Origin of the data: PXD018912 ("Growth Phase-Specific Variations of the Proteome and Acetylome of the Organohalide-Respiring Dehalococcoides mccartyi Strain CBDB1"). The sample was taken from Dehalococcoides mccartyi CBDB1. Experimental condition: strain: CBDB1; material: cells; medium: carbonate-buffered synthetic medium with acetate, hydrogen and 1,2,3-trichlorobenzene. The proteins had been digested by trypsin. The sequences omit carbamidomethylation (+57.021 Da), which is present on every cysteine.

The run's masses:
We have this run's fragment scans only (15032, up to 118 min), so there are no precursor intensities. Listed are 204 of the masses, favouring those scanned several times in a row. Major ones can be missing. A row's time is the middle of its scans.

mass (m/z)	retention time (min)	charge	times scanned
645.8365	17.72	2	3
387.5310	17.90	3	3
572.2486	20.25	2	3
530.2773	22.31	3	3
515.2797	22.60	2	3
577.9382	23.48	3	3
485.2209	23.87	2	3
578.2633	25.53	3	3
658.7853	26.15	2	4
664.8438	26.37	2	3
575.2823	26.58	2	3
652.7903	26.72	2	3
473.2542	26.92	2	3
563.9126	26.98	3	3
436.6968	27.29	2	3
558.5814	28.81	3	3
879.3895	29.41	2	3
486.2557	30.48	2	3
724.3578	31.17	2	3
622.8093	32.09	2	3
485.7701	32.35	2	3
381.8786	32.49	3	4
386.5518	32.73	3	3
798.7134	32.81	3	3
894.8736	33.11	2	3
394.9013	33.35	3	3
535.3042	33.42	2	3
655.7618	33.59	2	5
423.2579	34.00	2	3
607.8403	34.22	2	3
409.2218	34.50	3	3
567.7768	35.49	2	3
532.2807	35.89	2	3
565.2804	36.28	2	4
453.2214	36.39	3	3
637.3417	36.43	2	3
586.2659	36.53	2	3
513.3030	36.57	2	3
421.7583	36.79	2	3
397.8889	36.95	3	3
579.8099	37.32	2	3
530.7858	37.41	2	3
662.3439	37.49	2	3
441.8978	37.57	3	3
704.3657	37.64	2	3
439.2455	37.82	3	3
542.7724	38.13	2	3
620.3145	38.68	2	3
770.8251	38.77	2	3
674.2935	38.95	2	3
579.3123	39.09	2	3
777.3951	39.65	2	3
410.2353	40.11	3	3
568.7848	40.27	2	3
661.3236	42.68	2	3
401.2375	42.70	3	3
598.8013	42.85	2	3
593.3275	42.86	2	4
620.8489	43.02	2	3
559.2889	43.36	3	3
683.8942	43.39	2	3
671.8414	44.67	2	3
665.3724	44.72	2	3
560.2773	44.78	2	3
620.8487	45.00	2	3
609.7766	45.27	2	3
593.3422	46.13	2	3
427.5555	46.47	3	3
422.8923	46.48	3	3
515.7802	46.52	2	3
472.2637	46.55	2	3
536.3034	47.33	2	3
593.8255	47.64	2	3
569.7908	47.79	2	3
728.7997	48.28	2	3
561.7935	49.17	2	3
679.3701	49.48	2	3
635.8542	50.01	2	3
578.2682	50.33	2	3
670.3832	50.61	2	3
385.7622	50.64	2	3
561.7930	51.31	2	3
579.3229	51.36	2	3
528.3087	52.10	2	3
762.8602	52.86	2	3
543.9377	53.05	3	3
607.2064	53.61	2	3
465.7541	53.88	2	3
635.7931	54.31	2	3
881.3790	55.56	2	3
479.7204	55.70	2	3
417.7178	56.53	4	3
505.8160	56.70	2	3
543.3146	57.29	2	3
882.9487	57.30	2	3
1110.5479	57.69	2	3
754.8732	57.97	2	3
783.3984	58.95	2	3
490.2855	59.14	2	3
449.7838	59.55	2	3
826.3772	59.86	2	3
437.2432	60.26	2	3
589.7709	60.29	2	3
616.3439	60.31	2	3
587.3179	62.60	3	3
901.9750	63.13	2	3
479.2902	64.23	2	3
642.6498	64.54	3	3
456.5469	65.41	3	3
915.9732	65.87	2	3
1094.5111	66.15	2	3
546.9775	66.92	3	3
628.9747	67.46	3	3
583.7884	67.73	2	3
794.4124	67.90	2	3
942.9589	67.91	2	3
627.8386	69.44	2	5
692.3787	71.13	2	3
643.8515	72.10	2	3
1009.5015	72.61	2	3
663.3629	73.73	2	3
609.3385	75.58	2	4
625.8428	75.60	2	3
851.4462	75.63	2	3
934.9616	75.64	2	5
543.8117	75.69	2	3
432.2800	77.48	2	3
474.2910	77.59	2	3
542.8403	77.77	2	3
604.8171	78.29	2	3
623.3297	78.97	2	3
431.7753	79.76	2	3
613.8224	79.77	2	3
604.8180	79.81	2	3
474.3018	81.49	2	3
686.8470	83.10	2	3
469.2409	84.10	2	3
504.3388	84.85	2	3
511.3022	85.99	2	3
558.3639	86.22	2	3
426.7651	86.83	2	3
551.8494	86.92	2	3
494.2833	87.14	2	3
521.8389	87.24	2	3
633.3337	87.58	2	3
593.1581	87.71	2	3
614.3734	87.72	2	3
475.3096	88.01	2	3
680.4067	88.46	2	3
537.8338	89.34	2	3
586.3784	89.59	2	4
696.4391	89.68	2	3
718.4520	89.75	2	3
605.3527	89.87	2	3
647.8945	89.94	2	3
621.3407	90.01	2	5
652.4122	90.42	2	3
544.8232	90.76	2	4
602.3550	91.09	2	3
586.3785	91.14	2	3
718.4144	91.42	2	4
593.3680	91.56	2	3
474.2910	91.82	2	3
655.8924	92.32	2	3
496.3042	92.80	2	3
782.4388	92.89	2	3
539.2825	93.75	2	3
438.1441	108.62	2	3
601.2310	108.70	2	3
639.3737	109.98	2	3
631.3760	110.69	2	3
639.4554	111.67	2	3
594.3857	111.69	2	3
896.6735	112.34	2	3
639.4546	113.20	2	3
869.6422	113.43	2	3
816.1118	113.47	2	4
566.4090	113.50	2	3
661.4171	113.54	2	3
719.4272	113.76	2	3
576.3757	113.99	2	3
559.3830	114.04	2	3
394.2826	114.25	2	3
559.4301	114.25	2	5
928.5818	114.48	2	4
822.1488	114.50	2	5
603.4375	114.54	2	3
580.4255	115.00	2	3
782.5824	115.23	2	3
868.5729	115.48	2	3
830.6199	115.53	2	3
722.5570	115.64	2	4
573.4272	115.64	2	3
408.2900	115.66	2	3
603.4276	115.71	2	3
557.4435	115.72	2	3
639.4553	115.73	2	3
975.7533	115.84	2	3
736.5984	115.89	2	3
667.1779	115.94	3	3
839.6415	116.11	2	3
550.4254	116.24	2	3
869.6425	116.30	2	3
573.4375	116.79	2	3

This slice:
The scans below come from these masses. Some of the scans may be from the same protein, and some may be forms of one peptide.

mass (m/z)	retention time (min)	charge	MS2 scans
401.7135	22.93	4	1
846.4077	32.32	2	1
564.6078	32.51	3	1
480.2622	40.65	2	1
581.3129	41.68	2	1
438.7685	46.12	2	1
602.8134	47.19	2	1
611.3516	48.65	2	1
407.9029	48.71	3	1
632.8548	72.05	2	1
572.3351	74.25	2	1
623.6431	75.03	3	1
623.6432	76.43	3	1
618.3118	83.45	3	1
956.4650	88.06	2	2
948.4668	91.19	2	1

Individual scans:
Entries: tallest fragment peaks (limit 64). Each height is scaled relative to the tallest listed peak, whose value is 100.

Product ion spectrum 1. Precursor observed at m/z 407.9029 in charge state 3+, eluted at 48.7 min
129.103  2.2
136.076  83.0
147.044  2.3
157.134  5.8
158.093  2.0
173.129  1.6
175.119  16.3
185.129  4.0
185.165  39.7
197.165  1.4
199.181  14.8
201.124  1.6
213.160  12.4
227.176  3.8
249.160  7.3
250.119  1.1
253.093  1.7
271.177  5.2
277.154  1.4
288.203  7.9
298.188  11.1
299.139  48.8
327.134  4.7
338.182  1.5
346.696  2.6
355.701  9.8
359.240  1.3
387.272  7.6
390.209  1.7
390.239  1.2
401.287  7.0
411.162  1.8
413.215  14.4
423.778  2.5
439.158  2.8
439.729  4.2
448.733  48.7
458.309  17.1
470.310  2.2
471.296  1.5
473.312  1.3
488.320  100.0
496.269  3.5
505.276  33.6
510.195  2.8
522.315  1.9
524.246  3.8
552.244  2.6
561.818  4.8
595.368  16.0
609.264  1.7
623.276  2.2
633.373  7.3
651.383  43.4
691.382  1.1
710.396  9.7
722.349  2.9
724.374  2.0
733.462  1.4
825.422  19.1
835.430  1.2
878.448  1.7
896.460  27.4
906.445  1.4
Ranked matches:
  VLIADDHAVLR, 0.99
What each peak is:
129.103  2.2 "none"
136.076  83.0 "none"
147.044  2.3 "none"
157.134  5.8 "internal IA-CO"
158.093  2.0 "y1-NH3"
173.129  1.6 "none"
175.119  16.3 "y1"
185.129  4.0 "internal IA"
185.165  39.7 "a2"
197.165  1.4 "none"
199.181  14.8 "internal LI-CO"
201.124  1.6 "none"
213.160  12.4 "b2"
227.176  3.8 "internal LI"
249.160  7.3 "none"
250.119  1.1 "none"
253.093  1.7 "internal DH"
271.177  5.2 "y2-NH3"
277.154  1.4 "none"
288.203  7.9 "y2"
298.188  11.1 "y5 2+"
299.139  48.8 "none"
327.134  4.7 "none"
338.182  1.5 "none"
346.696  2.6 "y6-H2O 2+"
355.701  9.8 "y6 2+"
359.240  1.3 "none"
387.272  7.6 "y3"
390.209  1.7 "none"
390.239  1.2 "none"
401.287  7.0 "none"
411.162  1.8 "none"
413.215  14.4 "y7 2+"
423.778  2.5 "none"
439.158  2.8 "internal ADDH"
439.729  4.2 "y8-H2O 2+"
448.733  48.7 "y8 2+"
458.309  17.1 "y4"
470.310  2.2 "none"
471.296  1.5 "none"
473.312  1.3 "none"
488.320  100.0 "none"
496.269  3.5 "y9-H2O 2+"
505.276  33.6 "y9 2+"
510.195  2.8 "none"
522.315  1.9 "none"
524.246  3.8 "none"
552.244  2.6 "none"
561.818  4.8 "y10 2+"
595.368  16.0 "y5"
609.264  1.7 "none"
623.276  2.2 "none"
633.373  7.3 "none"
651.383  43.4 "none"
691.382  1.1 "none"
710.396  9.7 "y6"
722.349  2.9 "none"
724.374  2.0 "none"
733.462  1.4 "none"
825.422  19.1 "y7"
835.430  1.2 "b8"
878.448  1.7 "y8-H2O"
896.460  27.4 "y8"
906.445  1.4 "none"

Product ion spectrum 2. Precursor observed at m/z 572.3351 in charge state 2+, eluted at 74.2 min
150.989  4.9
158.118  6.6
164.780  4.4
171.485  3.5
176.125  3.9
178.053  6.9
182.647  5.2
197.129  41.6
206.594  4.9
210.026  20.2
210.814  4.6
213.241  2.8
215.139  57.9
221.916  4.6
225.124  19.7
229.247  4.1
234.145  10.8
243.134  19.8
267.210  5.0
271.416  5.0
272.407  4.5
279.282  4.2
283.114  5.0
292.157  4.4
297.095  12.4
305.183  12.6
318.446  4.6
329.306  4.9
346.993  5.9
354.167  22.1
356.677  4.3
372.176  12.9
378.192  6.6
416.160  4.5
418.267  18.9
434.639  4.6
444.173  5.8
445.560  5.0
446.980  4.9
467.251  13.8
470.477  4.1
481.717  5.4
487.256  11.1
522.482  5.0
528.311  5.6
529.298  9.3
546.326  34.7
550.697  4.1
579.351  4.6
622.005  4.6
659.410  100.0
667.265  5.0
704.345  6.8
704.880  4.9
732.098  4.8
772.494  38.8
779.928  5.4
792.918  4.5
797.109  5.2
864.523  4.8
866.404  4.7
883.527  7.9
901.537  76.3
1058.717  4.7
Ranked matches:
  EIEILQLASK, 0.99
What each peak is:
150.989  4.9 "none"
158.118  6.6 "none"
164.780  4.4 "none"
171.485  3.5 "none"
176.125  3.9 "none"
178.053  6.9 "none"
182.647  5.2 "none"
197.129  41.6 "none"
206.594  4.9 "none"
210.026  20.2 "none"
210.814  4.6 "none"
213.241  2.8 "none"
215.139  57.9 "a2"
221.916  4.6 "none"
225.124  19.7 "b2-H2O"
229.247  4.1 "none"
234.145  10.8 "y2"
243.134  19.8 "b2"
267.210  5.0 "none"
271.416  5.0 "none"
272.407  4.5 "none"
279.282  4.2 "none"
283.114  5.0 "none"
292.157  4.4 "none"
297.095  12.4 "none"
305.183  12.6 "y3"
318.446  4.6 "none"
329.306  4.9 "none"
346.993  5.9 "none"
354.167  22.1 "b3-H2O"
356.677  4.3 "none"
372.176  12.9 "b3"
378.192  6.6 "none"
416.160  4.5 "none"
418.267  18.9 "y4"
434.639  4.6 "none"
444.173  5.8 "none"
445.560  5.0 "none"
446.980  4.9 "none"
467.251  13.8 "b4-H2O"
470.477  4.1 "none"
481.717  5.4 "none"
487.256  11.1 "none"
522.482  5.0 "none"
528.311  5.6 "y5-H2O"
529.298  9.3 "y5-NH3"
546.326  34.7 "y5"
550.697  4.1 "none"
579.351  4.6 "none"
622.005  4.6 "none"
659.410  100.0 "y6"
667.265  5.0 "none"
704.345  6.8 "none"
704.880  4.9 "none"
732.098  4.8 "none"
772.494  38.8 "y7"
779.928  5.4 "none"
792.918  4.5 "none"
797.109  5.2 "none"
864.523  4.8 "none"
866.404  4.7 "none"
883.527  7.9 "y8-H2O"
901.537  76.3 "y8"
1058.717  4.7 "none"

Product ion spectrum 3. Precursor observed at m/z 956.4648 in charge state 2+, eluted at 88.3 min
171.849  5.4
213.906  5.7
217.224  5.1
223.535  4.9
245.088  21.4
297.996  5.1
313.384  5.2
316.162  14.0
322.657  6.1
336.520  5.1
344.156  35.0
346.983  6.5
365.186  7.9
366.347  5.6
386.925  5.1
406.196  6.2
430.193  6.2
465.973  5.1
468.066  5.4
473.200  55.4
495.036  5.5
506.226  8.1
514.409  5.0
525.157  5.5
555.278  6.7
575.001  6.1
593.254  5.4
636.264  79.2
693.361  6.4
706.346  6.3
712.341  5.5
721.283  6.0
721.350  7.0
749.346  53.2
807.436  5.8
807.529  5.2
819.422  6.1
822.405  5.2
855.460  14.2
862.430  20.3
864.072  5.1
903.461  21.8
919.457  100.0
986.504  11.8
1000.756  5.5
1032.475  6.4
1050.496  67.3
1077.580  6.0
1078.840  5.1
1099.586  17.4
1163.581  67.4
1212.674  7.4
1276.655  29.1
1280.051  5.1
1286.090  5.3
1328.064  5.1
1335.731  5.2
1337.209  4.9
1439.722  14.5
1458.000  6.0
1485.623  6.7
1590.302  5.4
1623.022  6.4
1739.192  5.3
Ranked matches:
  [Carbamyl]-SGGVEYIIMPESQIM[Oxidation]AK, 0.90
What each peak is:
171.849  5.4 "none"
213.906  5.7 "none"
217.224  5.1 "none"
223.535  4.9 "none"
245.088  21.4 "b3"
297.996  5.1 "none"
313.384  5.2 "none"
316.162  14.0 "a4"
322.657  6.1 "none"
336.520  5.1 "none"
344.156  35.0 "b4"
346.983  6.5 "none"
365.186  7.9 "y3"
366.347  5.6 "none"
386.925  5.1 "none"
406.196  6.2 "internal EYI"
430.193  6.2 "none"
465.973  5.1 "none"
468.066  5.4 "none"
473.200  55.4 "b5"
495.036  5.5 "none"
506.226  8.1 "none"
514.409  5.0 "none"
525.157  5.5 "none"
555.278  6.7 "internal PESQI"
575.001  6.1 "none"
593.254  5.4 "none"
636.264  79.2 "b6"
693.361  6.4 "y6"
706.346  6.3 "none"
712.341  5.5 "none"
721.283  6.0 "none"
721.350  7.0 "a7"
749.346  53.2 "b7"
807.436  5.8 "none"
807.529  5.2 "none"
819.422  6.1 "none"
822.405  5.2 "y7"
855.460  14.2 "y8-CH4SO"
862.430  20.3 "b8"
864.072  5.1 "none"
903.461  21.8 "none"
919.457  100.0 "y8"
986.504  11.8 "y9-CH4SO"
1000.756  5.5 "none"
1032.475  6.4 "none"
1050.496  67.3 "y9"
1077.580  6.0 "none"
1078.840  5.1 "none"
1099.586  17.4 "y10-CH4SO"
1163.581  67.4 "y10"
1212.674  7.4 "y11-CH4SO"
1276.655  29.1 "y11"
1280.051  5.1 "none"
1286.090  5.3 "none"
1328.064  5.1 "none"
1335.731  5.2 "none"
1337.209  4.9 "none"
1439.722  14.5 "y12"
1458.000  6.0 "none"
1485.623  6.7 "none"
1590.302  5.4 "none"
1623.022  6.4 "none"
1739.192  5.3 "none"

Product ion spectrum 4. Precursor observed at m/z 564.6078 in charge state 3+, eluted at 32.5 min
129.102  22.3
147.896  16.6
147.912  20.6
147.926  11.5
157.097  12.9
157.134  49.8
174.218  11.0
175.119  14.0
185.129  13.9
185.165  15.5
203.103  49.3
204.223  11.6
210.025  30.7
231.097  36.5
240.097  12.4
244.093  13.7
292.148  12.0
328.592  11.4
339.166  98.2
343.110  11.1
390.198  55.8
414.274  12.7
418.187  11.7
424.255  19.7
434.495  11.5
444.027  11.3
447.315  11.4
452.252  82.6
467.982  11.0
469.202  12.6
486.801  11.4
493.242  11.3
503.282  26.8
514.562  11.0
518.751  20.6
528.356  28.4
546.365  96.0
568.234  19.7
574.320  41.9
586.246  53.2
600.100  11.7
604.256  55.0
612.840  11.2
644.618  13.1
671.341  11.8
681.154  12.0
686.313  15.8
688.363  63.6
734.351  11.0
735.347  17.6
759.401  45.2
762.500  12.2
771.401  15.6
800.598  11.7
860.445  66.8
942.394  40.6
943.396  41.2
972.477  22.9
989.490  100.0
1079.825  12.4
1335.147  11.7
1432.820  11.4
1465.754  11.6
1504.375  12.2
Ranked matches:
  TESANTVETANAINEK, 0.99
What each peak is:
129.102  22.3 "y1-H2O"
147.896  16.6 "none"
147.912  20.6 "none"
147.926  11.5 "none"
157.097  12.9 "none"
157.134  49.8 "none"
174.218  11.0 "none"
175.119  14.0 "none"
185.129  13.9 "none"
185.165  15.5 "none"
203.103  49.3 "a2"
204.223  11.6 "none"
210.025  30.7 "none"
231.097  36.5 "b2"
240.097  12.4 "none"
244.093  13.7 "none"
292.148  12.0 "none"
328.592  11.4 "none"
339.166  98.2 "none"
343.110  11.1 "none"
390.198  55.8 "y3"
414.274  12.7 "none"
418.187  11.7 "none"
424.255  19.7 "none"
434.495  11.5 "none"
444.027  11.3 "none"
447.315  11.4 "none"
452.252  82.6 "none"
467.982  11.0 "none"
469.202  12.6 "none"
486.801  11.4 "none"
493.242  11.3 "none"
503.282  26.8 "y4"
514.562  11.0 "none"
518.751  20.6 "none"
528.356  28.4 "none"
546.365  96.0 "none"
568.234  19.7 "none"
574.320  41.9 "y5"
586.246  53.2 "b6-H2O"
600.100  11.7 "none"
604.256  55.0 "b6"
612.840  11.2 "none"
644.618  13.1 "none"
671.341  11.8 "y6-NH3"
681.154  12.0 "none"
686.313  15.8 "none"
688.363  63.6 "y6"
734.351  11.0 "none"
735.347  17.6 "none"
759.401  45.2 "y7"
762.500  12.2 "none"
771.401  15.6 "none"
800.598  11.7 "none"
860.445  66.8 "y8"
942.394  40.6 "none"
943.396  41.2 "none"
972.477  22.9 "none"
989.490  100.0 "y9"
1079.825  12.4 "none"
1335.147  11.7 "none"
1432.820  11.4 "none"
1465.754  11.6 "none"
1504.375  12.2 "none"

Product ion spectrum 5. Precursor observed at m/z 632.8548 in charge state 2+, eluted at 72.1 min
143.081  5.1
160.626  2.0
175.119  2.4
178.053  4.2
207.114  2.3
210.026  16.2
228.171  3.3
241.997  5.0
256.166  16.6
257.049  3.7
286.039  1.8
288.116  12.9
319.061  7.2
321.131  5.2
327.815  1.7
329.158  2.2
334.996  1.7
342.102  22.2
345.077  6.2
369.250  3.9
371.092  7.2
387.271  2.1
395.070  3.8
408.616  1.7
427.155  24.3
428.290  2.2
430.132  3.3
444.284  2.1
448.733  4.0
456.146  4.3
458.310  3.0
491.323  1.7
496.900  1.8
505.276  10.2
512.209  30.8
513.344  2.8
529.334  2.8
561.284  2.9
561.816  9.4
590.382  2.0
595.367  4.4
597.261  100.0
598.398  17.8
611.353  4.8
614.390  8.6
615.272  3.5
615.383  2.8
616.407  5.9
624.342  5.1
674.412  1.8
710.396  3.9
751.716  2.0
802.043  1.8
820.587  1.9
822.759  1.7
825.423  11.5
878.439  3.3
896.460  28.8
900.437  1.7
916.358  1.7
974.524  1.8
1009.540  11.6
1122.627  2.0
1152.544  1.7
Relative to scan 1, this peptide measures about 43.01 Da heavier. Recurring here: scan 1's y4, y5, y6, y7, y8, y8 2+, y9 2+ and y10 2+. Moved by the same mass: scan 1's b2 to 256.166, b8 to 878.439.
Ranked matches:
  [Carbamyl]-VLIADDHAVLR, 0.80
What each peak is:
143.081  5.1 "b1"
160.626  2.0 "none"
175.119  2.4 "y1"
178.053  4.2 "none"
207.114  2.3 "none"
210.026  16.2 "none"
228.171  3.3 "a2"
241.997  5.0 "none"
256.166  16.6 "b2"
257.049  3.7 "none"
286.039  1.8 "none"
288.116  12.9 "none"
319.061  7.2 "none"
321.131  5.2 "none"
327.815  1.7 "none"
329.158  2.2 "none"
334.996  1.7 "none"
342.102  22.2 "none"
345.077  6.2 "none"
369.250  3.9 "b3"
371.092  7.2 "none"
387.271  2.1 "y3"
395.070  3.8 "none"
408.616  1.7 "none"
427.155  24.3 "none"
428.290  2.2 "none"
430.132  3.3 "none"
444.284  2.1 "none"
448.733  4.0 "y8 2+"
456.146  4.3 "none"
458.310  3.0 "y4"
491.323  1.7 "none"
496.900  1.8 "none"
505.276  10.2 "y9 2+"
512.209  30.8 "none"
513.344  2.8 "none"
529.334  2.8 "none"
561.284  2.9 "none"
561.816  9.4 "y10 2+"
590.382  2.0 "none"
595.367  4.4 "y5"
597.261  100.0 "none"
598.398  17.8 "none"
611.353  4.8 "none"
614.390  8.6 "none"
615.272  3.5 "none"
615.383  2.8 "none"
616.407  5.9 "none"
624.342  5.1 "parent-NH3 2+"
674.412  1.8 "none"
710.396  3.9 "y6"
751.716  2.0 "none"
802.043  1.8 "none"
820.587  1.9 "none"
822.759  1.7 "none"
825.423  11.5 "y7"
878.439  3.3 "b8"
896.460  28.8 "y8"
900.437  1.7 "none"
916.358  1.7 "none"
974.524  1.8 "none"
1009.540  11.6 "y9"
1122.627  2.0 "y10"
1152.544  1.7 "none"

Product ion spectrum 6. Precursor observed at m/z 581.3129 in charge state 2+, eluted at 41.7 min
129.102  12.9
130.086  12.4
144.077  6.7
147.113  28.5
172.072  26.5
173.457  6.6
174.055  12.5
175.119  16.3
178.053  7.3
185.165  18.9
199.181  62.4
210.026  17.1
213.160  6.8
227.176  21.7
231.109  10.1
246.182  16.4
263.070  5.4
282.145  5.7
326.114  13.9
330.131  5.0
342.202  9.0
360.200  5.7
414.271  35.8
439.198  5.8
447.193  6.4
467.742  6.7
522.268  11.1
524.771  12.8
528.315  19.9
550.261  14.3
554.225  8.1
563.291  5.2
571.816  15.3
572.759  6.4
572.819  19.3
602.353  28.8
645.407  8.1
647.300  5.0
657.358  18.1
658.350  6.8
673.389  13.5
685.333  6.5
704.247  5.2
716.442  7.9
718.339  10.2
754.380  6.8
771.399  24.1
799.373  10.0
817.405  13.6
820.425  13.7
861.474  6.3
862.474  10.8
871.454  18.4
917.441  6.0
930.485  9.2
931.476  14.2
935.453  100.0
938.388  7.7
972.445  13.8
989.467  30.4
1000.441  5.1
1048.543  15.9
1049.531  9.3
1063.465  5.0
Ranked matches:
  IIDM[Oxidation]APSGTKI, 0.99
What each peak is:
129.102  12.9 "none"
130.086  12.4 "none"
144.077  6.7 "none"
147.113  28.5 "none"
172.072  26.5 "none"
173.457  6.6 "none"
174.055  12.5 "none"
175.119  16.3 "none"
178.053  7.3 "none"
185.165  18.9 "none"
199.181  62.4 "a2"
210.026  17.1 "none"
213.160  6.8 "none"
227.176  21.7 "b2"
231.109  10.1 "none"
246.182  16.4 "none"
263.070  5.4 "none"
282.145  5.7 "none"
326.114  13.9 "none"
330.131  5.0 "none"
342.202  9.0 "b3"
360.200  5.7 "none"
414.271  35.8 "none"
439.198  5.8 "none"
447.193  6.4 "internal IDM[Oxidation]A"
467.742  6.7 "none"
522.268  11.1 "none"
524.771  12.8 "y10 2+"
528.315  19.9 "none"
550.261  14.3 "none"
554.225  8.1 "none"
563.291  5.2 "none"
571.816  15.3 "none"
572.759  6.4 "none"
572.819  19.3 "none"
602.353  28.8 "y6"
645.407  8.1 "none"
647.300  5.0 "none"
657.358  18.1 "none"
658.350  6.8 "none"
673.389  13.5 "y7"
685.333  6.5 "none"
704.247  5.2 "none"
716.442  7.9 "none"
718.339  10.2 "none"
754.380  6.8 "none"
771.399  24.1 "none"
799.373  10.0 "none"
817.405  13.6 "none"
820.425  13.7 "y8"
861.474  6.3 "none"
862.474  10.8 "none"
871.454  18.4 "y9-CH4SO"
917.441  6.0 "y9-H2O"
930.485  9.2 "none"
931.476  14.2 "none"
935.453  100.0 "y9"
938.388  7.7 "none"
972.445  13.8 "none"
989.467  30.4 "none"
1000.441  5.1 "none"
1048.543  15.9 "y10"
1049.531  9.3 "none"
1063.465  5.0 "none"

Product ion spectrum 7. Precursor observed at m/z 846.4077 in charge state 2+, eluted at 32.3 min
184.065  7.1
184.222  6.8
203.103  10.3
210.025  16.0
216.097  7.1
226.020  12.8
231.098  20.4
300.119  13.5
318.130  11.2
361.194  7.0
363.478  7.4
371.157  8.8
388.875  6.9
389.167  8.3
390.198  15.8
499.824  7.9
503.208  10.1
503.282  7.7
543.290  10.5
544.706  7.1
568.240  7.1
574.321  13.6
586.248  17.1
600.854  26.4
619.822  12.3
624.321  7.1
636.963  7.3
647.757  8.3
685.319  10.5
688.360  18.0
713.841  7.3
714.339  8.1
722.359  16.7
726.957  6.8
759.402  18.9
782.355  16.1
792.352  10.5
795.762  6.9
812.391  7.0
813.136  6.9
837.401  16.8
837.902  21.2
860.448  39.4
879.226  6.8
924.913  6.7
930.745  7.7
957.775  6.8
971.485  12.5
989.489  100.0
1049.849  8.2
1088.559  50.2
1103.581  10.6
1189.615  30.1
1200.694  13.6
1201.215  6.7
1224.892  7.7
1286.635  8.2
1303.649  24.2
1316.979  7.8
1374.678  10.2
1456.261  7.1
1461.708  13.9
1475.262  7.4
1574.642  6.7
Same neutral mass as scan 4, in a different charge state and at about the same time. The peaks in common include scan 4's b2, y3, y4, y5, y6, y7, y8 and y9.
Ranked matches:
  TESANTVETANAINEK, 0.99
What each peak is:
184.065  7.1 "none"
184.222  6.8 "none"
203.103  10.3 "a2"
210.025  16.0 "none"
216.097  7.1 "internal NT"
226.020  12.8 "none"
231.098  20.4 "b2"
300.119  13.5 "b3-H2O"
318.130  11.2 "b3"
361.194  7.0 "none"
363.478  7.4 "none"
371.157  8.8 "b4-H2O"
388.875  6.9 "none"
389.167  8.3 "b4"
390.198  15.8 "y3"
499.824  7.9 "none"
503.208  10.1 "b5"
503.282  7.7 "y4"
543.290  10.5 "none"
544.706  7.1 "none"
568.240  7.1 "none"
574.321  13.6 "y5"
586.248  17.1 "b6-H2O"
600.854  26.4 "none"
619.822  12.3 "none"
624.321  7.1 "none"
636.963  7.3 "none"
647.757  8.3 "none"
685.319  10.5 "b7-H2O"
688.360  18.0 "y6"
713.841  7.3 "none"
714.339  8.1 "none"
722.359  16.7 "y14-H2O 2+"
726.957  6.8 "none"
759.402  18.9 "y7"
782.355  16.1 "none"
792.352  10.5 "none"
795.762  6.9 "none"
812.391  7.0 "none"
813.136  6.9 "none"
837.401  16.8 "parent-H2O 2+"
837.902  21.2 "parent-NH3 2+"
860.448  39.4 "y8"
879.226  6.8 "none"
924.913  6.7 "none"
930.745  7.7 "none"
957.775  6.8 "none"
971.485  12.5 "y9-H2O"
989.489  100.0 "y9"
1049.849  8.2 "none"
1088.559  50.2 "y10"
1103.581  10.6 "none"
1189.615  30.1 "y11"
1200.694  13.6 "none"
1201.215  6.7 "none"
1224.892  7.7 "none"
1286.635  8.2 "y12-NH3"
1303.649  24.2 "y12"
1316.979  7.8 "none"
1374.678  10.2 "y13"
1456.261  7.1 "none"
1461.708  13.9 "y14"
1475.262  7.4 "none"
1574.642  6.7 "none"

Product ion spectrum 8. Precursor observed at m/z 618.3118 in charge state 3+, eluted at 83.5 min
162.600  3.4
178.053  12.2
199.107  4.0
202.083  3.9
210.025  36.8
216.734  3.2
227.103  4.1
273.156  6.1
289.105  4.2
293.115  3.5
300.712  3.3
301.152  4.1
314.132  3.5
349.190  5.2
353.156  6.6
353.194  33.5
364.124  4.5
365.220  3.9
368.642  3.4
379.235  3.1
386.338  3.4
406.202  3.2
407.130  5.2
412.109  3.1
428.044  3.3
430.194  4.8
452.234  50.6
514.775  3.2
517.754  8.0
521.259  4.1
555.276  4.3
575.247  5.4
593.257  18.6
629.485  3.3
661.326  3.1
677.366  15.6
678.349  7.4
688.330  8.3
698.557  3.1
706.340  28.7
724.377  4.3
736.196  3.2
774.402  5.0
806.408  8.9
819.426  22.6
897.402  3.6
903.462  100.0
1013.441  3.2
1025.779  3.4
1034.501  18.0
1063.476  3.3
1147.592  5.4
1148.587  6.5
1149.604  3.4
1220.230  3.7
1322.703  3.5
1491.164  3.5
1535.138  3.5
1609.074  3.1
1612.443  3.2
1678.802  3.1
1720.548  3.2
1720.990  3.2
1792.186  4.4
Ranked matches:
  SGGVEYIIMPESQIMAK, 0.90
  SGGIDYIIMPESQIMAK, 0.05
Different peptides fit this precursor.
What each peak is for the first candidate:
162.600  3.4 "none"
178.053  12.2 "none"
199.107  4.0 "internal PE-CO"
202.083  3.9 "b3"
210.025  36.8 "none"
216.734  3.2 "none"
227.103  4.1 "internal PE"
273.156  6.1 "a4"
289.105  4.2 "none"
293.115  3.5 "internal EY"
300.712  3.3 "none"
301.152  4.1 "b4"
314.132  3.5 "internal PES"
349.190  5.2 "y3"
353.156  6.6 "none"
353.194  33.5 "none"
364.124  4.5 "none"
365.220  3.9 "none"
368.642  3.4 "none"
379.235  3.1 "none"
386.338  3.4 "none"
406.202  3.2 "none"
407.130  5.2 "none"
412.109  3.1 "none"
428.044  3.3 "none"
430.194  4.8 "b5"
452.234  50.6 "y8 2+"
514.775  3.2 "none"
517.754  8.0 "y9 2+"
521.259  4.1 "none"
555.276  4.3 "internal PESQI"
575.247  5.4 "b6-H2O"
593.257  18.6 "b6"
629.485  3.3 "none"
661.326  3.1 "none"
677.366  15.6 "y6"
678.349  7.4 "a7"
688.330  8.3 "b7-H2O"
698.557  3.1 "none"
706.340  28.7 "b7"
724.377  4.3 "none"
736.196  3.2 "none"
774.402  5.0 "none"
806.408  8.9 "y7"
819.426  22.6 "b8"
897.402  3.6 "none"
903.462  100.0 "y8"
1013.441  3.2 "none"
1025.779  3.4 "none"
1034.501  18.0 "y9"
1063.476  3.3 "none"
1147.592  5.4 "y10"
1148.587  6.5 "y10 13C"
1149.604  3.4 "none"
1220.230  3.7 "none"
1322.703  3.5 "none"
1491.164  3.5 "none"
1535.138  3.5 "none"
1609.074  3.1 "none"
1612.443  3.2 "none"
1678.802  3.1 "none"
1720.548  3.2 "none"
1720.990  3.2 "none"
1792.186  4.4 "none"

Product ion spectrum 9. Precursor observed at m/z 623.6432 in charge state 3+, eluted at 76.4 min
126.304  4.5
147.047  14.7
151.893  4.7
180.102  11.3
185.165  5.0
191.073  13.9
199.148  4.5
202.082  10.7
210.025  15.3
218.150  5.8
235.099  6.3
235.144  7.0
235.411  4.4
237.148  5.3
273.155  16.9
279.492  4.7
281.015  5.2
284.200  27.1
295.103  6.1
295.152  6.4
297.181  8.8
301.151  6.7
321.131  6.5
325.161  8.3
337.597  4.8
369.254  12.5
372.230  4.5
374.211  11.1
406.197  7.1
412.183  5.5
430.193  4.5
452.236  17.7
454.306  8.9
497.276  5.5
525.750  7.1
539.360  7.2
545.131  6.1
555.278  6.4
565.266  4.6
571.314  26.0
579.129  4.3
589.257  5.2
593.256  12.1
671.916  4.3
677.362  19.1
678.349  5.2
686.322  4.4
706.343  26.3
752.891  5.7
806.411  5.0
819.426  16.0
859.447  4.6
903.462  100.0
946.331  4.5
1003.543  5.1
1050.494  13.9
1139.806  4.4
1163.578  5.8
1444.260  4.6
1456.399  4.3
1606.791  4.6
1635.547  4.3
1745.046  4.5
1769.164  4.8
Against scan 8, this peptide measures about 15.99 Da heavier. Recurring here: that scan's b5, b6, b7, b8, y6, y7, y8 and y8 2+. Moved by the same mass, divided by the ion's charge: scan 8's y9 to 1050.494, y9 2+ to 525.750, y10 to 1163.578.
Ranked matches:
  SGGVEYIIM[Oxidation]PESQIMAK, 0.90
  SGGIDYIIM[Oxidation]PESQIMAK, 0.05
Different peptides fit this precursor.
What each peak is for the first candidate:
126.304  4.5 "none"
147.047  14.7 "none"
151.893  4.7 "none"
180.102  11.3 "none"
185.165  5.0 "none"
191.073  13.9 "none"
199.148  4.5 "none"
202.082  10.7 "b3"
210.025  15.3 "none"
218.150  5.8 "y2"
235.099  6.3 "none"
235.144  7.0 "none"
235.411  4.4 "none"
237.148  5.3 "none"
273.155  16.9 "a4"
279.492  4.7 "none"
281.015  5.2 "none"
284.200  27.1 "none"
295.103  6.1 "none"
295.152  6.4 "none"
297.181  8.8 "none"
301.151  6.7 "b4"
321.131  6.5 "none"
325.161  8.3 "none"
337.597  4.8 "none"
369.254  12.5 "none"
372.230  4.5 "none"
374.211  11.1 "internal IIM[Oxidation]"
406.197  7.1 "internal EYI"
412.183  5.5 "b5-H2O"
430.193  4.5 "b5"
452.236  17.7 "y8 2+"
454.306  8.9 "none"
497.276  5.5 "none"
525.750  7.1 "y9 2+"
539.360  7.2 "none"
545.131  6.1 "none"
555.278  6.4 "internal PESQI"
565.266  4.6 "a6"
571.314  26.0 "none"
579.129  4.3 "none"
589.257  5.2 "none"
593.256  12.1 "b6"
671.916  4.3 "none"
677.362  19.1 "y6"
678.349  5.2 "a7"
686.322  4.4 "internal PESQIM"
706.343  26.3 "b7"
752.891  5.7 "none"
806.411  5.0 "y7"
819.426  16.0 "b8"
859.447  4.6 "none"
903.462  100.0 "y8"
946.331  4.5 "none"
1003.543  5.1 "none"
1050.494  13.9 "y9"
1139.806  4.4 "none"
1163.578  5.8 "y10"
1444.260  4.6 "none"
1456.399  4.3 "none"
1606.791  4.6 "none"
1635.547  4.3 "none"
1745.046  4.5 "none"
1769.164  4.8 "none"

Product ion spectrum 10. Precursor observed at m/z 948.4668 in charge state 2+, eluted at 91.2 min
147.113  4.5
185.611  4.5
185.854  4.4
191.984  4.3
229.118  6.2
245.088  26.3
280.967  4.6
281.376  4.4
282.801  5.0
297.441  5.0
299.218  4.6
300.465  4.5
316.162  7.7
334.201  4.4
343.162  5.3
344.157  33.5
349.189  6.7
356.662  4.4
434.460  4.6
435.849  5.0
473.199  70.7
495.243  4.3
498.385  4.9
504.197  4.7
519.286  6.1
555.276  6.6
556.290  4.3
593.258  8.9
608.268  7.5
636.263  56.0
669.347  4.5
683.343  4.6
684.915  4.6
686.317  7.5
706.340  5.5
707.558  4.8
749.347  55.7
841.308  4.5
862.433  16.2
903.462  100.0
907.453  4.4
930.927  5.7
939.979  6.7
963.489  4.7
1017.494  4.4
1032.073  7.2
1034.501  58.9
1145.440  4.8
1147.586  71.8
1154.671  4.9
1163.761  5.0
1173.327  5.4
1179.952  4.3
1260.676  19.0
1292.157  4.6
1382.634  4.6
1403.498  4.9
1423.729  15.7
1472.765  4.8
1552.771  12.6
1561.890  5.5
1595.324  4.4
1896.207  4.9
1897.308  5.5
Relative to scan 3, this peptide measures about 16.00 Da lighter. The peaks in common include that scan's b3, b4, b5, b6, b7 and b8. Moved by the same mass: scan 3's y3 to 349.189, y8 to 903.462, y9 to 1034.501, y10 to 1147.586, y11 to 1260.676.
Ranked matches:
  [Carbamyl]-SGGVEYIIMPESQIMAK, 0.90
What each peak is:
147.113  4.5 "y1"
185.611  4.5 "none"
185.854  4.4 "none"
191.984  4.3 "none"
229.118  6.2 "internal VE"
245.088  26.3 "b3"
280.967  4.6 "none"
281.376  4.4 "none"
282.801  5.0 "none"
297.441  5.0 "none"
299.218  4.6 "none"
300.465  4.5 "none"
316.162  7.7 "a4"
334.201  4.4 "none"
343.162  5.3 "internal GGVE"
344.157  33.5 "b4"
349.189  6.7 "y3"
356.662  4.4 "none"
434.460  4.6 "none"
435.849  5.0 "none"
473.199  70.7 "b5"
495.243  4.3 "none"
498.385  4.9 "none"
504.197  4.7 "none"
519.286  6.1 "internal EYII"
555.276  6.6 "internal PESQI"
556.290  4.3 "none"
593.258  8.9 "none"
608.268  7.5 "a6"
636.263  56.0 "b6"
669.347  4.5 "none"
683.343  4.6 "none"
684.915  4.6 "none"
686.317  7.5 "internal PESQIM"
706.340  5.5 "none"
707.558  4.8 "none"
749.347  55.7 "b7"
841.308  4.5 "none"
862.433  16.2 "b8"
903.462  100.0 "y8"
907.453  4.4 "none"
930.927  5.7 "none"
939.979  6.7 "none"
963.489  4.7 "none"
1017.494  4.4 "none"
1032.073  7.2 "none"
1034.501  58.9 "y9"
1145.440  4.8 "none"
1147.586  71.8 "y10"
1154.671  4.9 "none"
1163.761  5.0 "none"
1173.327  5.4 "none"
1179.952  4.3 "none"
1260.676  19.0 "y11"
1292.157  4.6 "none"
1382.634  4.6 "none"
1403.498  4.9 "none"
1423.729  15.7 "y12"
1472.765  4.8 "none"
1552.771  12.6 "y13"
1561.890  5.5 "none"
1595.324  4.4 "none"
1896.207  4.9 "none"
1897.308  5.5 "none"

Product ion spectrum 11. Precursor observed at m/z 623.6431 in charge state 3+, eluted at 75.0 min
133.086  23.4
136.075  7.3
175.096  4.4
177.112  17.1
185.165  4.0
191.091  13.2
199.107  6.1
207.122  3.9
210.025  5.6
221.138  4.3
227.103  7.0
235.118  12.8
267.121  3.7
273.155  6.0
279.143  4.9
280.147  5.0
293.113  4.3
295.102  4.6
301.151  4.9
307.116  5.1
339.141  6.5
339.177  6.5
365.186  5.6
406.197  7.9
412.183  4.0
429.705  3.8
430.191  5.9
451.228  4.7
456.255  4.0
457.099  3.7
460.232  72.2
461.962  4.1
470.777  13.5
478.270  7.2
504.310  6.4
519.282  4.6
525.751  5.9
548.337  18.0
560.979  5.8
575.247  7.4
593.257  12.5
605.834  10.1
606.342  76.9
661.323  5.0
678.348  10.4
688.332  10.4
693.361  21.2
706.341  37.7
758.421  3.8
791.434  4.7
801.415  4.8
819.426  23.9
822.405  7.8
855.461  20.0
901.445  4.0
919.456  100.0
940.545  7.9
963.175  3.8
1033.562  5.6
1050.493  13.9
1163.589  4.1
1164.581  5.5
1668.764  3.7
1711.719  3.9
The same precursor as scan 9. A modification may sit on another residue here, which would move the fragments between the two sites. The peaks in common include scan 9's b4, b5, b6, b7, b8, y9, y9 2+ and y10.
Ranked matches:
  SGGVEYIIMPESQIM[Oxidation]AK, 0.90
  SGGIDYIIMPESQIM[Oxidation]AK, 0.05
Different peptides fit this precursor.
What each peak is for the first candidate:
133.086  23.4 "none"
136.075  7.3 "imm Y"
175.096  4.4 "none"
177.112  17.1 "none"
185.165  4.0 "none"
191.091  13.2 "none"
199.107  6.1 "internal PE-CO"
207.122  3.9 "none"
210.025  5.6 "none"
221.138  4.3 "none"
227.103  7.0 "internal PE"
235.118  12.8 "none"
267.121  3.7 "none"
273.155  6.0 "a4"
279.143  4.9 "none"
280.147  5.0 "none"
293.113  4.3 "internal EY"
295.102  4.6 "none"
301.151  4.9 "b4"
307.116  5.1 "none"
339.141  6.5 "none"
339.177  6.5 "none"
365.186  5.6 "y3"
406.197  7.9 "internal EYI"
412.183  4.0 "b5-H2O"
429.705  3.8 "none"
430.191  5.9 "b5"
451.228  4.7 "y8-H2O 2+"
456.255  4.0 "none"
457.099  3.7 "none"
460.232  72.2 "y8 2+"
461.962  4.1 "none"
470.777  13.5 "none"
478.270  7.2 "y4"
504.310  6.4 "none"
519.282  4.6 "internal EYII"
525.751  5.9 "y9 2+"
548.337  18.0 "none"
560.979  5.8 "none"
575.247  7.4 "b6-H2O"
593.257  12.5 "b6"
605.834  10.1 "none"
606.342  76.9 "none"
661.323  5.0 "none"
678.348  10.4 "a7"
688.332  10.4 "b7-H2O"
693.361  21.2 "y6"
706.341  37.7 "b7"
758.421  3.8 "none"
791.434  4.7 "a8"
801.415  4.8 "b8-H2O"
819.426  23.9 "b8"
822.405  7.8 "y7"
855.461  20.0 "y8-CH4SO"
901.445  4.0 "y8-H2O"
919.456  100.0 "y8"
940.545  7.9 "none"
963.175  3.8 "none"
1033.562  5.6 "none"
1050.493  13.9 "y9"
1163.589  4.1 "y10"
1164.581  5.5 "none"
1668.764  3.7 "none"
1711.719  3.9 "none"

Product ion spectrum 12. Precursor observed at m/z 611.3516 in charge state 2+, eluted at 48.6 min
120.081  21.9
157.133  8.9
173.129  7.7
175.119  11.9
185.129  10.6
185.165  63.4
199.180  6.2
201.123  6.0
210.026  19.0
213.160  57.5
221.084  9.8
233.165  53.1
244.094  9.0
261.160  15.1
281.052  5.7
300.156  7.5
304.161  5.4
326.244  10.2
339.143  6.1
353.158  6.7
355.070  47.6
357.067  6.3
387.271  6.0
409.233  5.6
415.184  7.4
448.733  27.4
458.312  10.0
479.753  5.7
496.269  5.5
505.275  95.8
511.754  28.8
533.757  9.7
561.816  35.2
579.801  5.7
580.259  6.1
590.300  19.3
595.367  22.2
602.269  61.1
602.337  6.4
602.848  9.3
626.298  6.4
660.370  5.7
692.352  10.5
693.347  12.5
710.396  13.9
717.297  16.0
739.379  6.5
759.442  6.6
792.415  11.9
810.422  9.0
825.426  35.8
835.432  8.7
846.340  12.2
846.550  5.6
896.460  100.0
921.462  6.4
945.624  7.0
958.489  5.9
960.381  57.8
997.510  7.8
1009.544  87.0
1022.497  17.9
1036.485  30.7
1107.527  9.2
Same neutral mass as scan 1, in a different charge state and at about the same time. The peaks in common include that scan's y4, y5, y6, y7, y8, y8 2+, y9 2+ and y10 2+.
Ranked matches:
  VLIADDHAVLR, 0.99
What each peak is:
120.081  21.9 "none"
157.133  8.9 "internal IA-CO"
173.129  7.7 "none"
175.119  11.9 "y1"
185.129  10.6 "internal IA"
185.165  63.4 "a2"
199.180  6.2 "none"
201.123  6.0 "none"
210.026  19.0 "none"
213.160  57.5 "b2"
221.084  9.8 "none"
233.165  53.1 "none"
244.094  9.0 "none"
261.160  15.1 "none"
281.052  5.7 "none"
300.156  7.5 "internal IAD"
304.161  5.4 "none"
326.244  10.2 "b3"
339.143  6.1 "none"
353.158  6.7 "none"
355.070  47.6 "none"
357.067  6.3 "none"
387.271  6.0 "y3"
409.233  5.6 "none"
415.184  7.4 "internal IADD"
448.733  27.4 "y8 2+"
458.312  10.0 "y4"
479.753  5.7 "none"
496.269  5.5 "y9-H2O 2+"
505.275  95.8 "y9 2+"
511.754  28.8 "none"
533.757  9.7 "none"
561.816  35.2 "y10 2+"
579.801  5.7 "none"
580.259  6.1 "none"
590.300  19.3 "none"
595.367  22.2 "y5"
602.269  61.1 "none"
602.337  6.4 "none"
602.848  9.3 "none"
626.298  6.4 "none"
660.370  5.7 "none"
692.352  10.5 "none"
693.347  12.5 "none"
710.396  13.9 "y6"
717.297  16.0 "none"
739.379  6.5 "none"
759.442  6.6 "none"
792.415  11.9 "none"
810.422  9.0 "none"
825.426  35.8 "y7"
835.432  8.7 "b8"
846.340  12.2 "none"
846.550  5.6 "none"
896.460  100.0 "y8"
921.462  6.4 "none"
945.624  7.0 "none"
958.489  5.9 "none"
960.381  57.8 "none"
997.510  7.8 "none"
1009.544  87.0 "y9"
1022.497  17.9 "none"
1036.485  30.7 "none"
1107.527  9.2 "none"
Likely also present: VTPDAINFM[Oxidation]AK (2+, m/z 611.81): b2 201.123, y5 626.298, y6 739.379, y7 810.422, y9 1022.497

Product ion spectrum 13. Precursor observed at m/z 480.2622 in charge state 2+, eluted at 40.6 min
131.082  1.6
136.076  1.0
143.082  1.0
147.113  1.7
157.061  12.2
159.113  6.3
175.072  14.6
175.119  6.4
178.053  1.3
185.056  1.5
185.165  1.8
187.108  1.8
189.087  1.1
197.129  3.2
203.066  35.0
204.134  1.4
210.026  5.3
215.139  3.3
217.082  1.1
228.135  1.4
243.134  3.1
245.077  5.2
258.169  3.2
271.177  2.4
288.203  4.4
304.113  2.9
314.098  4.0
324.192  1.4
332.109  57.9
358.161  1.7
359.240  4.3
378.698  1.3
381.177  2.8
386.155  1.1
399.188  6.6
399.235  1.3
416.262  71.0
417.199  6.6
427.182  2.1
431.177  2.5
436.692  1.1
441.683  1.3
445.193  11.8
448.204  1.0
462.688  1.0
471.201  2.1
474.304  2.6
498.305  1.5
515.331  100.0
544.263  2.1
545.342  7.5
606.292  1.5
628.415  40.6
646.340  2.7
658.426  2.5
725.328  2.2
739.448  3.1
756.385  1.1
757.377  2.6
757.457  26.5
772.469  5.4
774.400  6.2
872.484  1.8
Ranked matches:
  SDEIVGAIR, 0.99
What each peak is:
131.082  1.6 "none"
136.076  1.0 "none"
143.082  1.0 "none"
147.113  1.7 "none"
157.061  12.2 "none"
159.113  6.3 "none"
175.072  14.6 "a2"
175.119  6.4 "y1"
178.053  1.3 "none"
185.056  1.5 "b2-H2O"
185.165  1.8 "none"
187.108  1.8 "none"
189.087  1.1 "none"
197.129  3.2 "none"
203.066  35.0 "b2"
204.134  1.4 "none"
210.026  5.3 "none"
215.139  3.3 "internal EI-CO"
217.082  1.1 "internal DE-CO"
228.135  1.4 "internal VGA"
243.134  3.1 "internal EI"
245.077  5.2 "internal DE"
258.169  3.2 "y5 2+"
271.177  2.4 "y2-NH3"
288.203  4.4 "y2"
304.113  2.9 "a3"
314.098  4.0 "b3-H2O"
324.192  1.4 "none"
332.109  57.9 "b3"
358.161  1.7 "internal DEI"
359.240  4.3 "y3"
378.698  1.3 "none"
381.177  2.8 "none"
386.155  1.1 "none"
399.188  6.6 "none"
399.235  1.3 "y4-NH3"
416.262  71.0 "y4"
417.199  6.6 "a4"
427.182  2.1 "b4-H2O"
431.177  2.5 "none"
436.692  1.1 "none"
441.683  1.3 "none"
445.193  11.8 "b4"
448.204  1.0 "none"
462.688  1.0 "none"
471.201  2.1 "none"
474.304  2.6 "none"
498.305  1.5 "y5-NH3"
515.331  100.0 "y5"
544.263  2.1 "b5"
545.342  7.5 "none"
606.292  1.5 "none"
628.415  40.6 "y6"
646.340  2.7 "none"
658.426  2.5 "none"
725.328  2.2 "none"
739.448  3.1 "y7-H2O"
756.385  1.1 "none"
757.377  2.6 "none"
757.457  26.5 "y7"
772.469  5.4 "none"
774.400  6.2 "none"
872.484  1.8 "y8"
Likely also present: TSNIASIVR (2+, m/z 480.78): b2 189.087, y4 474.304, y5 545.342, y6 658.426, y7 772.469

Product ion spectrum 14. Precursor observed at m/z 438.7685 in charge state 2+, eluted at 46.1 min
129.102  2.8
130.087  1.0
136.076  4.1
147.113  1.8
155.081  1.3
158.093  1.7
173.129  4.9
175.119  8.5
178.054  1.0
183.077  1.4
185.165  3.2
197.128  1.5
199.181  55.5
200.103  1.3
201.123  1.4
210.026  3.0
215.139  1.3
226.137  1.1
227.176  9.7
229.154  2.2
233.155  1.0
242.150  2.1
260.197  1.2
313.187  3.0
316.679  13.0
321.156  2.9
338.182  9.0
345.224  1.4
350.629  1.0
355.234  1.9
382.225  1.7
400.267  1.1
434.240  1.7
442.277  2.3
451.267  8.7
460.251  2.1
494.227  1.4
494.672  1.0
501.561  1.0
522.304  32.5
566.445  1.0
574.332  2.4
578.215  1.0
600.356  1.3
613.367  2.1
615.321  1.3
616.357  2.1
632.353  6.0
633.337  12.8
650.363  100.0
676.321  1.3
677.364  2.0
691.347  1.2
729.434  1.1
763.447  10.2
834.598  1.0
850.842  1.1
Ranked matches:
  LIQALYR, 0.99
What each peak is:
129.102  2.8 "none"
130.087  1.0 "none"
136.076  4.1 "imm Y"
147.113  1.8 "none"
155.081  1.3 "none"
158.093  1.7 "y1-NH3"
173.129  4.9 "none"
175.119  8.5 "y1"
178.054  1.0 "none"
183.077  1.4 "none"
185.165  3.2 "none"
197.128  1.5 "none"
199.181  55.5 "a2"
200.103  1.3 "internal QA"
201.123  1.4 "none"
210.026  3.0 "none"
215.139  1.3 "none"
226.137  1.1 "none"
227.176  9.7 "b2"
229.154  2.2 "none"
233.155  1.0 "none"
242.150  2.1 "internal IQ"
260.197  1.2 "none"
313.187  3.0 "internal IQA"
316.679  13.0 "none"
321.156  2.9 "y2-NH3"
338.182  9.0 "y2"
345.224  1.4 "none"
350.629  1.0 "none"
355.234  1.9 "b3"
382.225  1.7 "y6 2+"
400.267  1.1 "none"
434.240  1.7 "y3-NH3"
442.277  2.3 "none"
451.267  8.7 "y3"
460.251  2.1 "none"
494.227  1.4 "none"
494.672  1.0 "none"
501.561  1.0 "none"
522.304  32.5 "y4"
566.445  1.0 "none"
574.332  2.4 "none"
578.215  1.0 "none"
600.356  1.3 "none"
613.367  2.1 "none"
615.321  1.3 "none"
616.357  2.1 "none"
632.353  6.0 "none"
633.337  12.8 "y5-NH3"
650.363  100.0 "y5"
676.321  1.3 "none"
677.364  2.0 "none"
691.347  1.2 "none"
729.434  1.1 "none"
763.447  10.2 "y6"
834.598  1.0 "none"
850.842  1.1 "none"

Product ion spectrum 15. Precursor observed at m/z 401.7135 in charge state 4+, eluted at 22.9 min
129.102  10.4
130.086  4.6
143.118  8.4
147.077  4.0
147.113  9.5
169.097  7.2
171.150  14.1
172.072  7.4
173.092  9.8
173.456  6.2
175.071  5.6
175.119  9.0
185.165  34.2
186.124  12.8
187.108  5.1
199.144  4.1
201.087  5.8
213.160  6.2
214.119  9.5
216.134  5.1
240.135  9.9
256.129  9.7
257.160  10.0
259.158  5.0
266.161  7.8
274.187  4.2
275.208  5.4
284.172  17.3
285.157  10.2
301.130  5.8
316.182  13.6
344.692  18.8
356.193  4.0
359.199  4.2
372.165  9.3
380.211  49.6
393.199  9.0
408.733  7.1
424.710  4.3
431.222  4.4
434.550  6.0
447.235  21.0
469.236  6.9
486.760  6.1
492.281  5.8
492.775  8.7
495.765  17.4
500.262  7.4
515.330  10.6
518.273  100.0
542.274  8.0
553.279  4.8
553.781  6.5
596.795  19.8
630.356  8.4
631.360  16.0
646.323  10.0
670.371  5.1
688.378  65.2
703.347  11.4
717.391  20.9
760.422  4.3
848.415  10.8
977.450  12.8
Ranked matches:
  VVNVSKESDEDKVR, 0.99
What each peak is:
129.102  10.4 "none"
130.086  4.6 "none"
143.118  8.4 "none"
147.077  4.0 "none"
147.113  9.5 "none"
169.097  7.2 "none"
171.150  14.1 "a2"
172.072  7.4 "none"
173.092  9.8 "none"
173.456  6.2 "none"
175.071  5.6 "none"
175.119  9.0 "y1"
185.165  34.2 "none"
186.124  12.8 "none"
187.108  5.1 "none"
199.144  4.1 "b2"
201.087  5.8 "none"
213.160  6.2 "none"
214.119  9.5 "none"
216.134  5.1 "none"
240.135  9.9 "none"
256.129  9.7 "none"
257.160  10.0 "y2-NH3"
259.158  5.0 "y4 2+"
266.161  7.8 "none"
274.187  4.2 "y2"
275.208  5.4 "none"
284.172  17.3 "none"
285.157  10.2 "none"
301.130  5.8 "none"
316.182  13.6 "none"
344.692  18.8 "none"
356.193  4.0 "none"
359.199  4.2 "none"
372.165  9.3 "none"
380.211  49.6 "none"
393.199  9.0 "none"
408.733  7.1 "none"
424.710  4.3 "y7 2+"
431.222  4.4 "y11 3+"
434.550  6.0 "none"
447.235  21.0 "none"
469.236  6.9 "y12 3+"
486.760  6.1 "none"
492.281  5.8 "none"
492.775  8.7 "none"
495.765  17.4 "none"
500.262  7.4 "none"
515.330  10.6 "none"
518.273  100.0 "none"
542.274  8.0 "none"
553.279  4.8 "y9 2+"
553.781  6.5 "y9 2+ 13C"
596.795  19.8 "y10 2+"
630.356  8.4 "none"
631.360  16.0 "none"
646.323  10.0 "y11 2+"
670.371  5.1 "none"
688.378  65.2 "none"
703.347  11.4 "y12 2+"
717.391  20.9 "none"
760.422  4.3 "none"
848.415  10.8 "y7"
977.450  12.8 "y8"

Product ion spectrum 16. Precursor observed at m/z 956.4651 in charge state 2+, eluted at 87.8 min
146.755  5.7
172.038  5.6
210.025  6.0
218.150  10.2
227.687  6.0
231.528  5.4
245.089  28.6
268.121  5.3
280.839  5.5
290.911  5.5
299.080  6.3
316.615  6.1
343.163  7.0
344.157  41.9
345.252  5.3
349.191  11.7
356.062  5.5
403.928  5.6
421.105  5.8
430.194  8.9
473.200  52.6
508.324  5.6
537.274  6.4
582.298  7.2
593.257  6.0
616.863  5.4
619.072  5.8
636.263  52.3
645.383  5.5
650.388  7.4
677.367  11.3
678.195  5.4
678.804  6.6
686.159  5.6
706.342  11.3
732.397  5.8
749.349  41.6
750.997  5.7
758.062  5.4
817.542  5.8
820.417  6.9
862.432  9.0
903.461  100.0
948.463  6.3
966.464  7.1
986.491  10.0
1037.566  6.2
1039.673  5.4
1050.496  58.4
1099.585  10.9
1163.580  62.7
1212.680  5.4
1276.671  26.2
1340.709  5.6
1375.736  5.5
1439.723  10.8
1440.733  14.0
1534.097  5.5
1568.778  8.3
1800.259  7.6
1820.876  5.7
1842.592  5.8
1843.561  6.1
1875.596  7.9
Same precursor as scan 3. A modification may sit on another residue here, which would move the fragments between the two sites. The peaks in common include that scan's b5, b6, b7, b8, y9, y10, y11 and y12.
Ranked matches:
  [Carbamyl]-SGGVEYIIM[Oxidation]PESQIMAK, 0.90
What each peak is:
146.755  5.7 "none"
172.038  5.6 "none"
210.025  6.0 "none"
218.150  10.2 "y2"
227.687  6.0 "none"
231.528  5.4 "none"
245.089  28.6 "b3"
268.121  5.3 "none"
280.839  5.5 "none"
290.911  5.5 "none"
299.080  6.3 "none"
316.615  6.1 "none"
343.163  7.0 "internal GGVE"
344.157  41.9 "b4"
345.252  5.3 "none"
349.191  11.7 "y3"
356.062  5.5 "none"
403.928  5.6 "none"
421.105  5.8 "none"
430.194  8.9 "none"
473.200  52.6 "b5"
508.324  5.6 "none"
537.274  6.4 "internal YIIM[Oxidation]"
582.298  7.2 "y10 2+"
593.257  6.0 "none"
616.863  5.4 "none"
619.072  5.8 "none"
636.263  52.3 "b6"
645.383  5.5 "none"
650.388  7.4 "none"
677.367  11.3 "y6"
678.195  5.4 "none"
678.804  6.6 "none"
686.159  5.6 "none"
706.342  11.3 "none"
732.397  5.8 "none"
749.349  41.6 "b7"
750.997  5.7 "none"
758.062  5.4 "none"
817.542  5.8 "none"
820.417  6.9 "none"
862.432  9.0 "b8"
903.461  100.0 "y8"
948.463  6.3 "none"
966.464  7.1 "none"
986.491  10.0 "none"
1037.566  6.2 "none"
1039.673  5.4 "none"
1050.496  58.4 "y9"
1099.585  10.9 "y10-CH4SO"
1163.580  62.7 "y10"
1212.680  5.4 "none"
1276.671  26.2 "y11"
1340.709  5.6 "none"
1375.736  5.5 "y12-CH4SO"
1439.723  10.8 "y12"
1440.733  14.0 "y12 13C"
1534.097  5.5 "none"
1568.778  8.3 "y13"
1800.259  7.6 "none"
1820.876  5.7 "none"
1842.592  5.8 "none"
1843.561  6.1 "none"
1875.596  7.9 "none"

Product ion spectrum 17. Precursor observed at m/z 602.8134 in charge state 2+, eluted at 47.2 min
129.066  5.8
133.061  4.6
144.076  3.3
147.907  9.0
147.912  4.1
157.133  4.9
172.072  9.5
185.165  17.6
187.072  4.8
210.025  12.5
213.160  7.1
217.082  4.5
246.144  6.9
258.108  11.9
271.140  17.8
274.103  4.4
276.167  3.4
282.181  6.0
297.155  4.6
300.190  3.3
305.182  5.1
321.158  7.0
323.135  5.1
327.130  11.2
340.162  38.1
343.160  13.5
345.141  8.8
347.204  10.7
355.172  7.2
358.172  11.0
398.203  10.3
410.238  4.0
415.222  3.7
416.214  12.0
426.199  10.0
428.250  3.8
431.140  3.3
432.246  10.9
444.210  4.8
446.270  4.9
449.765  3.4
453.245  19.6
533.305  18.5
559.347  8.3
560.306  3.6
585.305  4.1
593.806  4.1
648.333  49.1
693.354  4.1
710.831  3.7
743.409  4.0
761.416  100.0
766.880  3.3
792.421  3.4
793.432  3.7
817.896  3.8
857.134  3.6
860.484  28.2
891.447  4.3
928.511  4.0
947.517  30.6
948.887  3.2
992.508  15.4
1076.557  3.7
Ranked matches:
  AGESVLDSVATR, 0.99
What each peak is:
129.066  5.8 "b2"
133.061  4.6 "none"
144.076  3.3 "none"
147.907  9.0 "none"
147.912  4.1 "none"
157.133  4.9 "none"
172.072  9.5 "none"
185.165  17.6 "internal VL-CO"
187.072  4.8 "internal GE"
210.025  12.5 "none"
213.160  7.1 "internal VL"
217.082  4.5 "internal ES"
246.144  6.9 "none"
258.108  11.9 "b3"
271.140  17.8 "none"
274.103  4.4 "internal GES"
276.167  3.4 "y2"
282.181  6.0 "internal SVL-H2O"
297.155  4.6 "none"
300.190  3.3 "internal SVL"
305.182  5.1 "none"
321.158  7.0 "none"
323.135  5.1 "none"
327.130  11.2 "b4-H2O"
340.162  38.1 "none"
343.160  13.5 "none"
345.141  8.8 "b4"
347.204  10.7 "y3"
355.172  7.2 "none"
358.172  11.0 "none"
398.203  10.3 "none"
410.238  4.0 "none"
415.222  3.7 "internal SVLD"
416.214  12.0 "a5"
426.199  10.0 "b5-H2O"
428.250  3.8 "none"
431.140  3.3 "none"
432.246  10.9 "none"
444.210  4.8 "b5"
446.270  4.9 "y4"
449.765  3.4 "none"
453.245  19.6 "none"
533.305  18.5 "y5"
559.347  8.3 "none"
560.306  3.6 "none"
585.305  4.1 "none"
593.806  4.1 "parent-H2O 2+"
648.333  49.1 "y6"
693.354  4.1 "none"
710.831  3.7 "none"
743.409  4.0 "y7-H2O"
761.416  100.0 "y7"
766.880  3.3 "none"
792.421  3.4 "none"
793.432  3.7 "none"
817.896  3.8 "none"
857.134  3.6 "none"
860.484  28.2 "y8"
891.447  4.3 "none"
928.511  4.0 "none"
947.517  30.6 "y9"
948.887  3.2 "none"
992.508  15.4 "none"
1076.557  3.7 "y10"

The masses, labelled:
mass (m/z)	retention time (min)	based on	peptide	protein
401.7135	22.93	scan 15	VVNVSKESDEDKVR	cbdbA386
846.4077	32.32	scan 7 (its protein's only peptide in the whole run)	TESANTVETANAINEK	Integral membrane efflux protein (A0A916KNX2) (rests on one peptide)
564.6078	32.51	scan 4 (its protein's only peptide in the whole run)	TESANTVETANAINEK	Integral membrane efflux protein (A0A916KNX2) (rests on one peptide)
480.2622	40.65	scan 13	SDEIVGAIR	cbdbA386
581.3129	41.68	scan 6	IIDM[Oxidation]APSGTKI	recJ
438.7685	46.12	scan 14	LIQALYR	recJ
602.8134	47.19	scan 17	AGESVLDSVATR	cbdbA386
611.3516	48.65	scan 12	VLIADDHAVLR	cbdbA386
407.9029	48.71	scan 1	VLIADDHAVLR	cbdbA386
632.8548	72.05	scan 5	[Carbamyl]-VLIADDHAVLR (uncertain)	cbdbA386, if the peptide is right
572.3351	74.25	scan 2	EIEILQLASK	cbdbA386
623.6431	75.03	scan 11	SGGVEYIIMPESQIM[Oxidation]AK	groES
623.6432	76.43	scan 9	SGGVEYIIM[Oxidation]PESQIMAK	groES
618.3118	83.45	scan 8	SGGVEYIIMPESQIMAK	groES
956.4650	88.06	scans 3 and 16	[Carbamyl]-SGGVEYIIMPESQIM[Oxidation]AK	groES
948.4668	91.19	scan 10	[Carbamyl]-SGGVEYIIMPESQIMAK	groES

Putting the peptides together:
- Scans 1, 2, 12, 13, 15 and 17: 5 peptides of DNA-binding response regulator, LuxR family (cbdbA386, A0A916KLX5). These scans cover residues 6-16, 110-118, 122-133, 139-152 and 159-168 of its 232 residues. Scan 5 may belong here too.
- Scans 6 and 14: 2 peptides of Single-stranded-DNA-specific exonuclease RecJ (recJ, A0A916NZC9). These scans cover residues 204-210 and 556-566 of its 566 residues.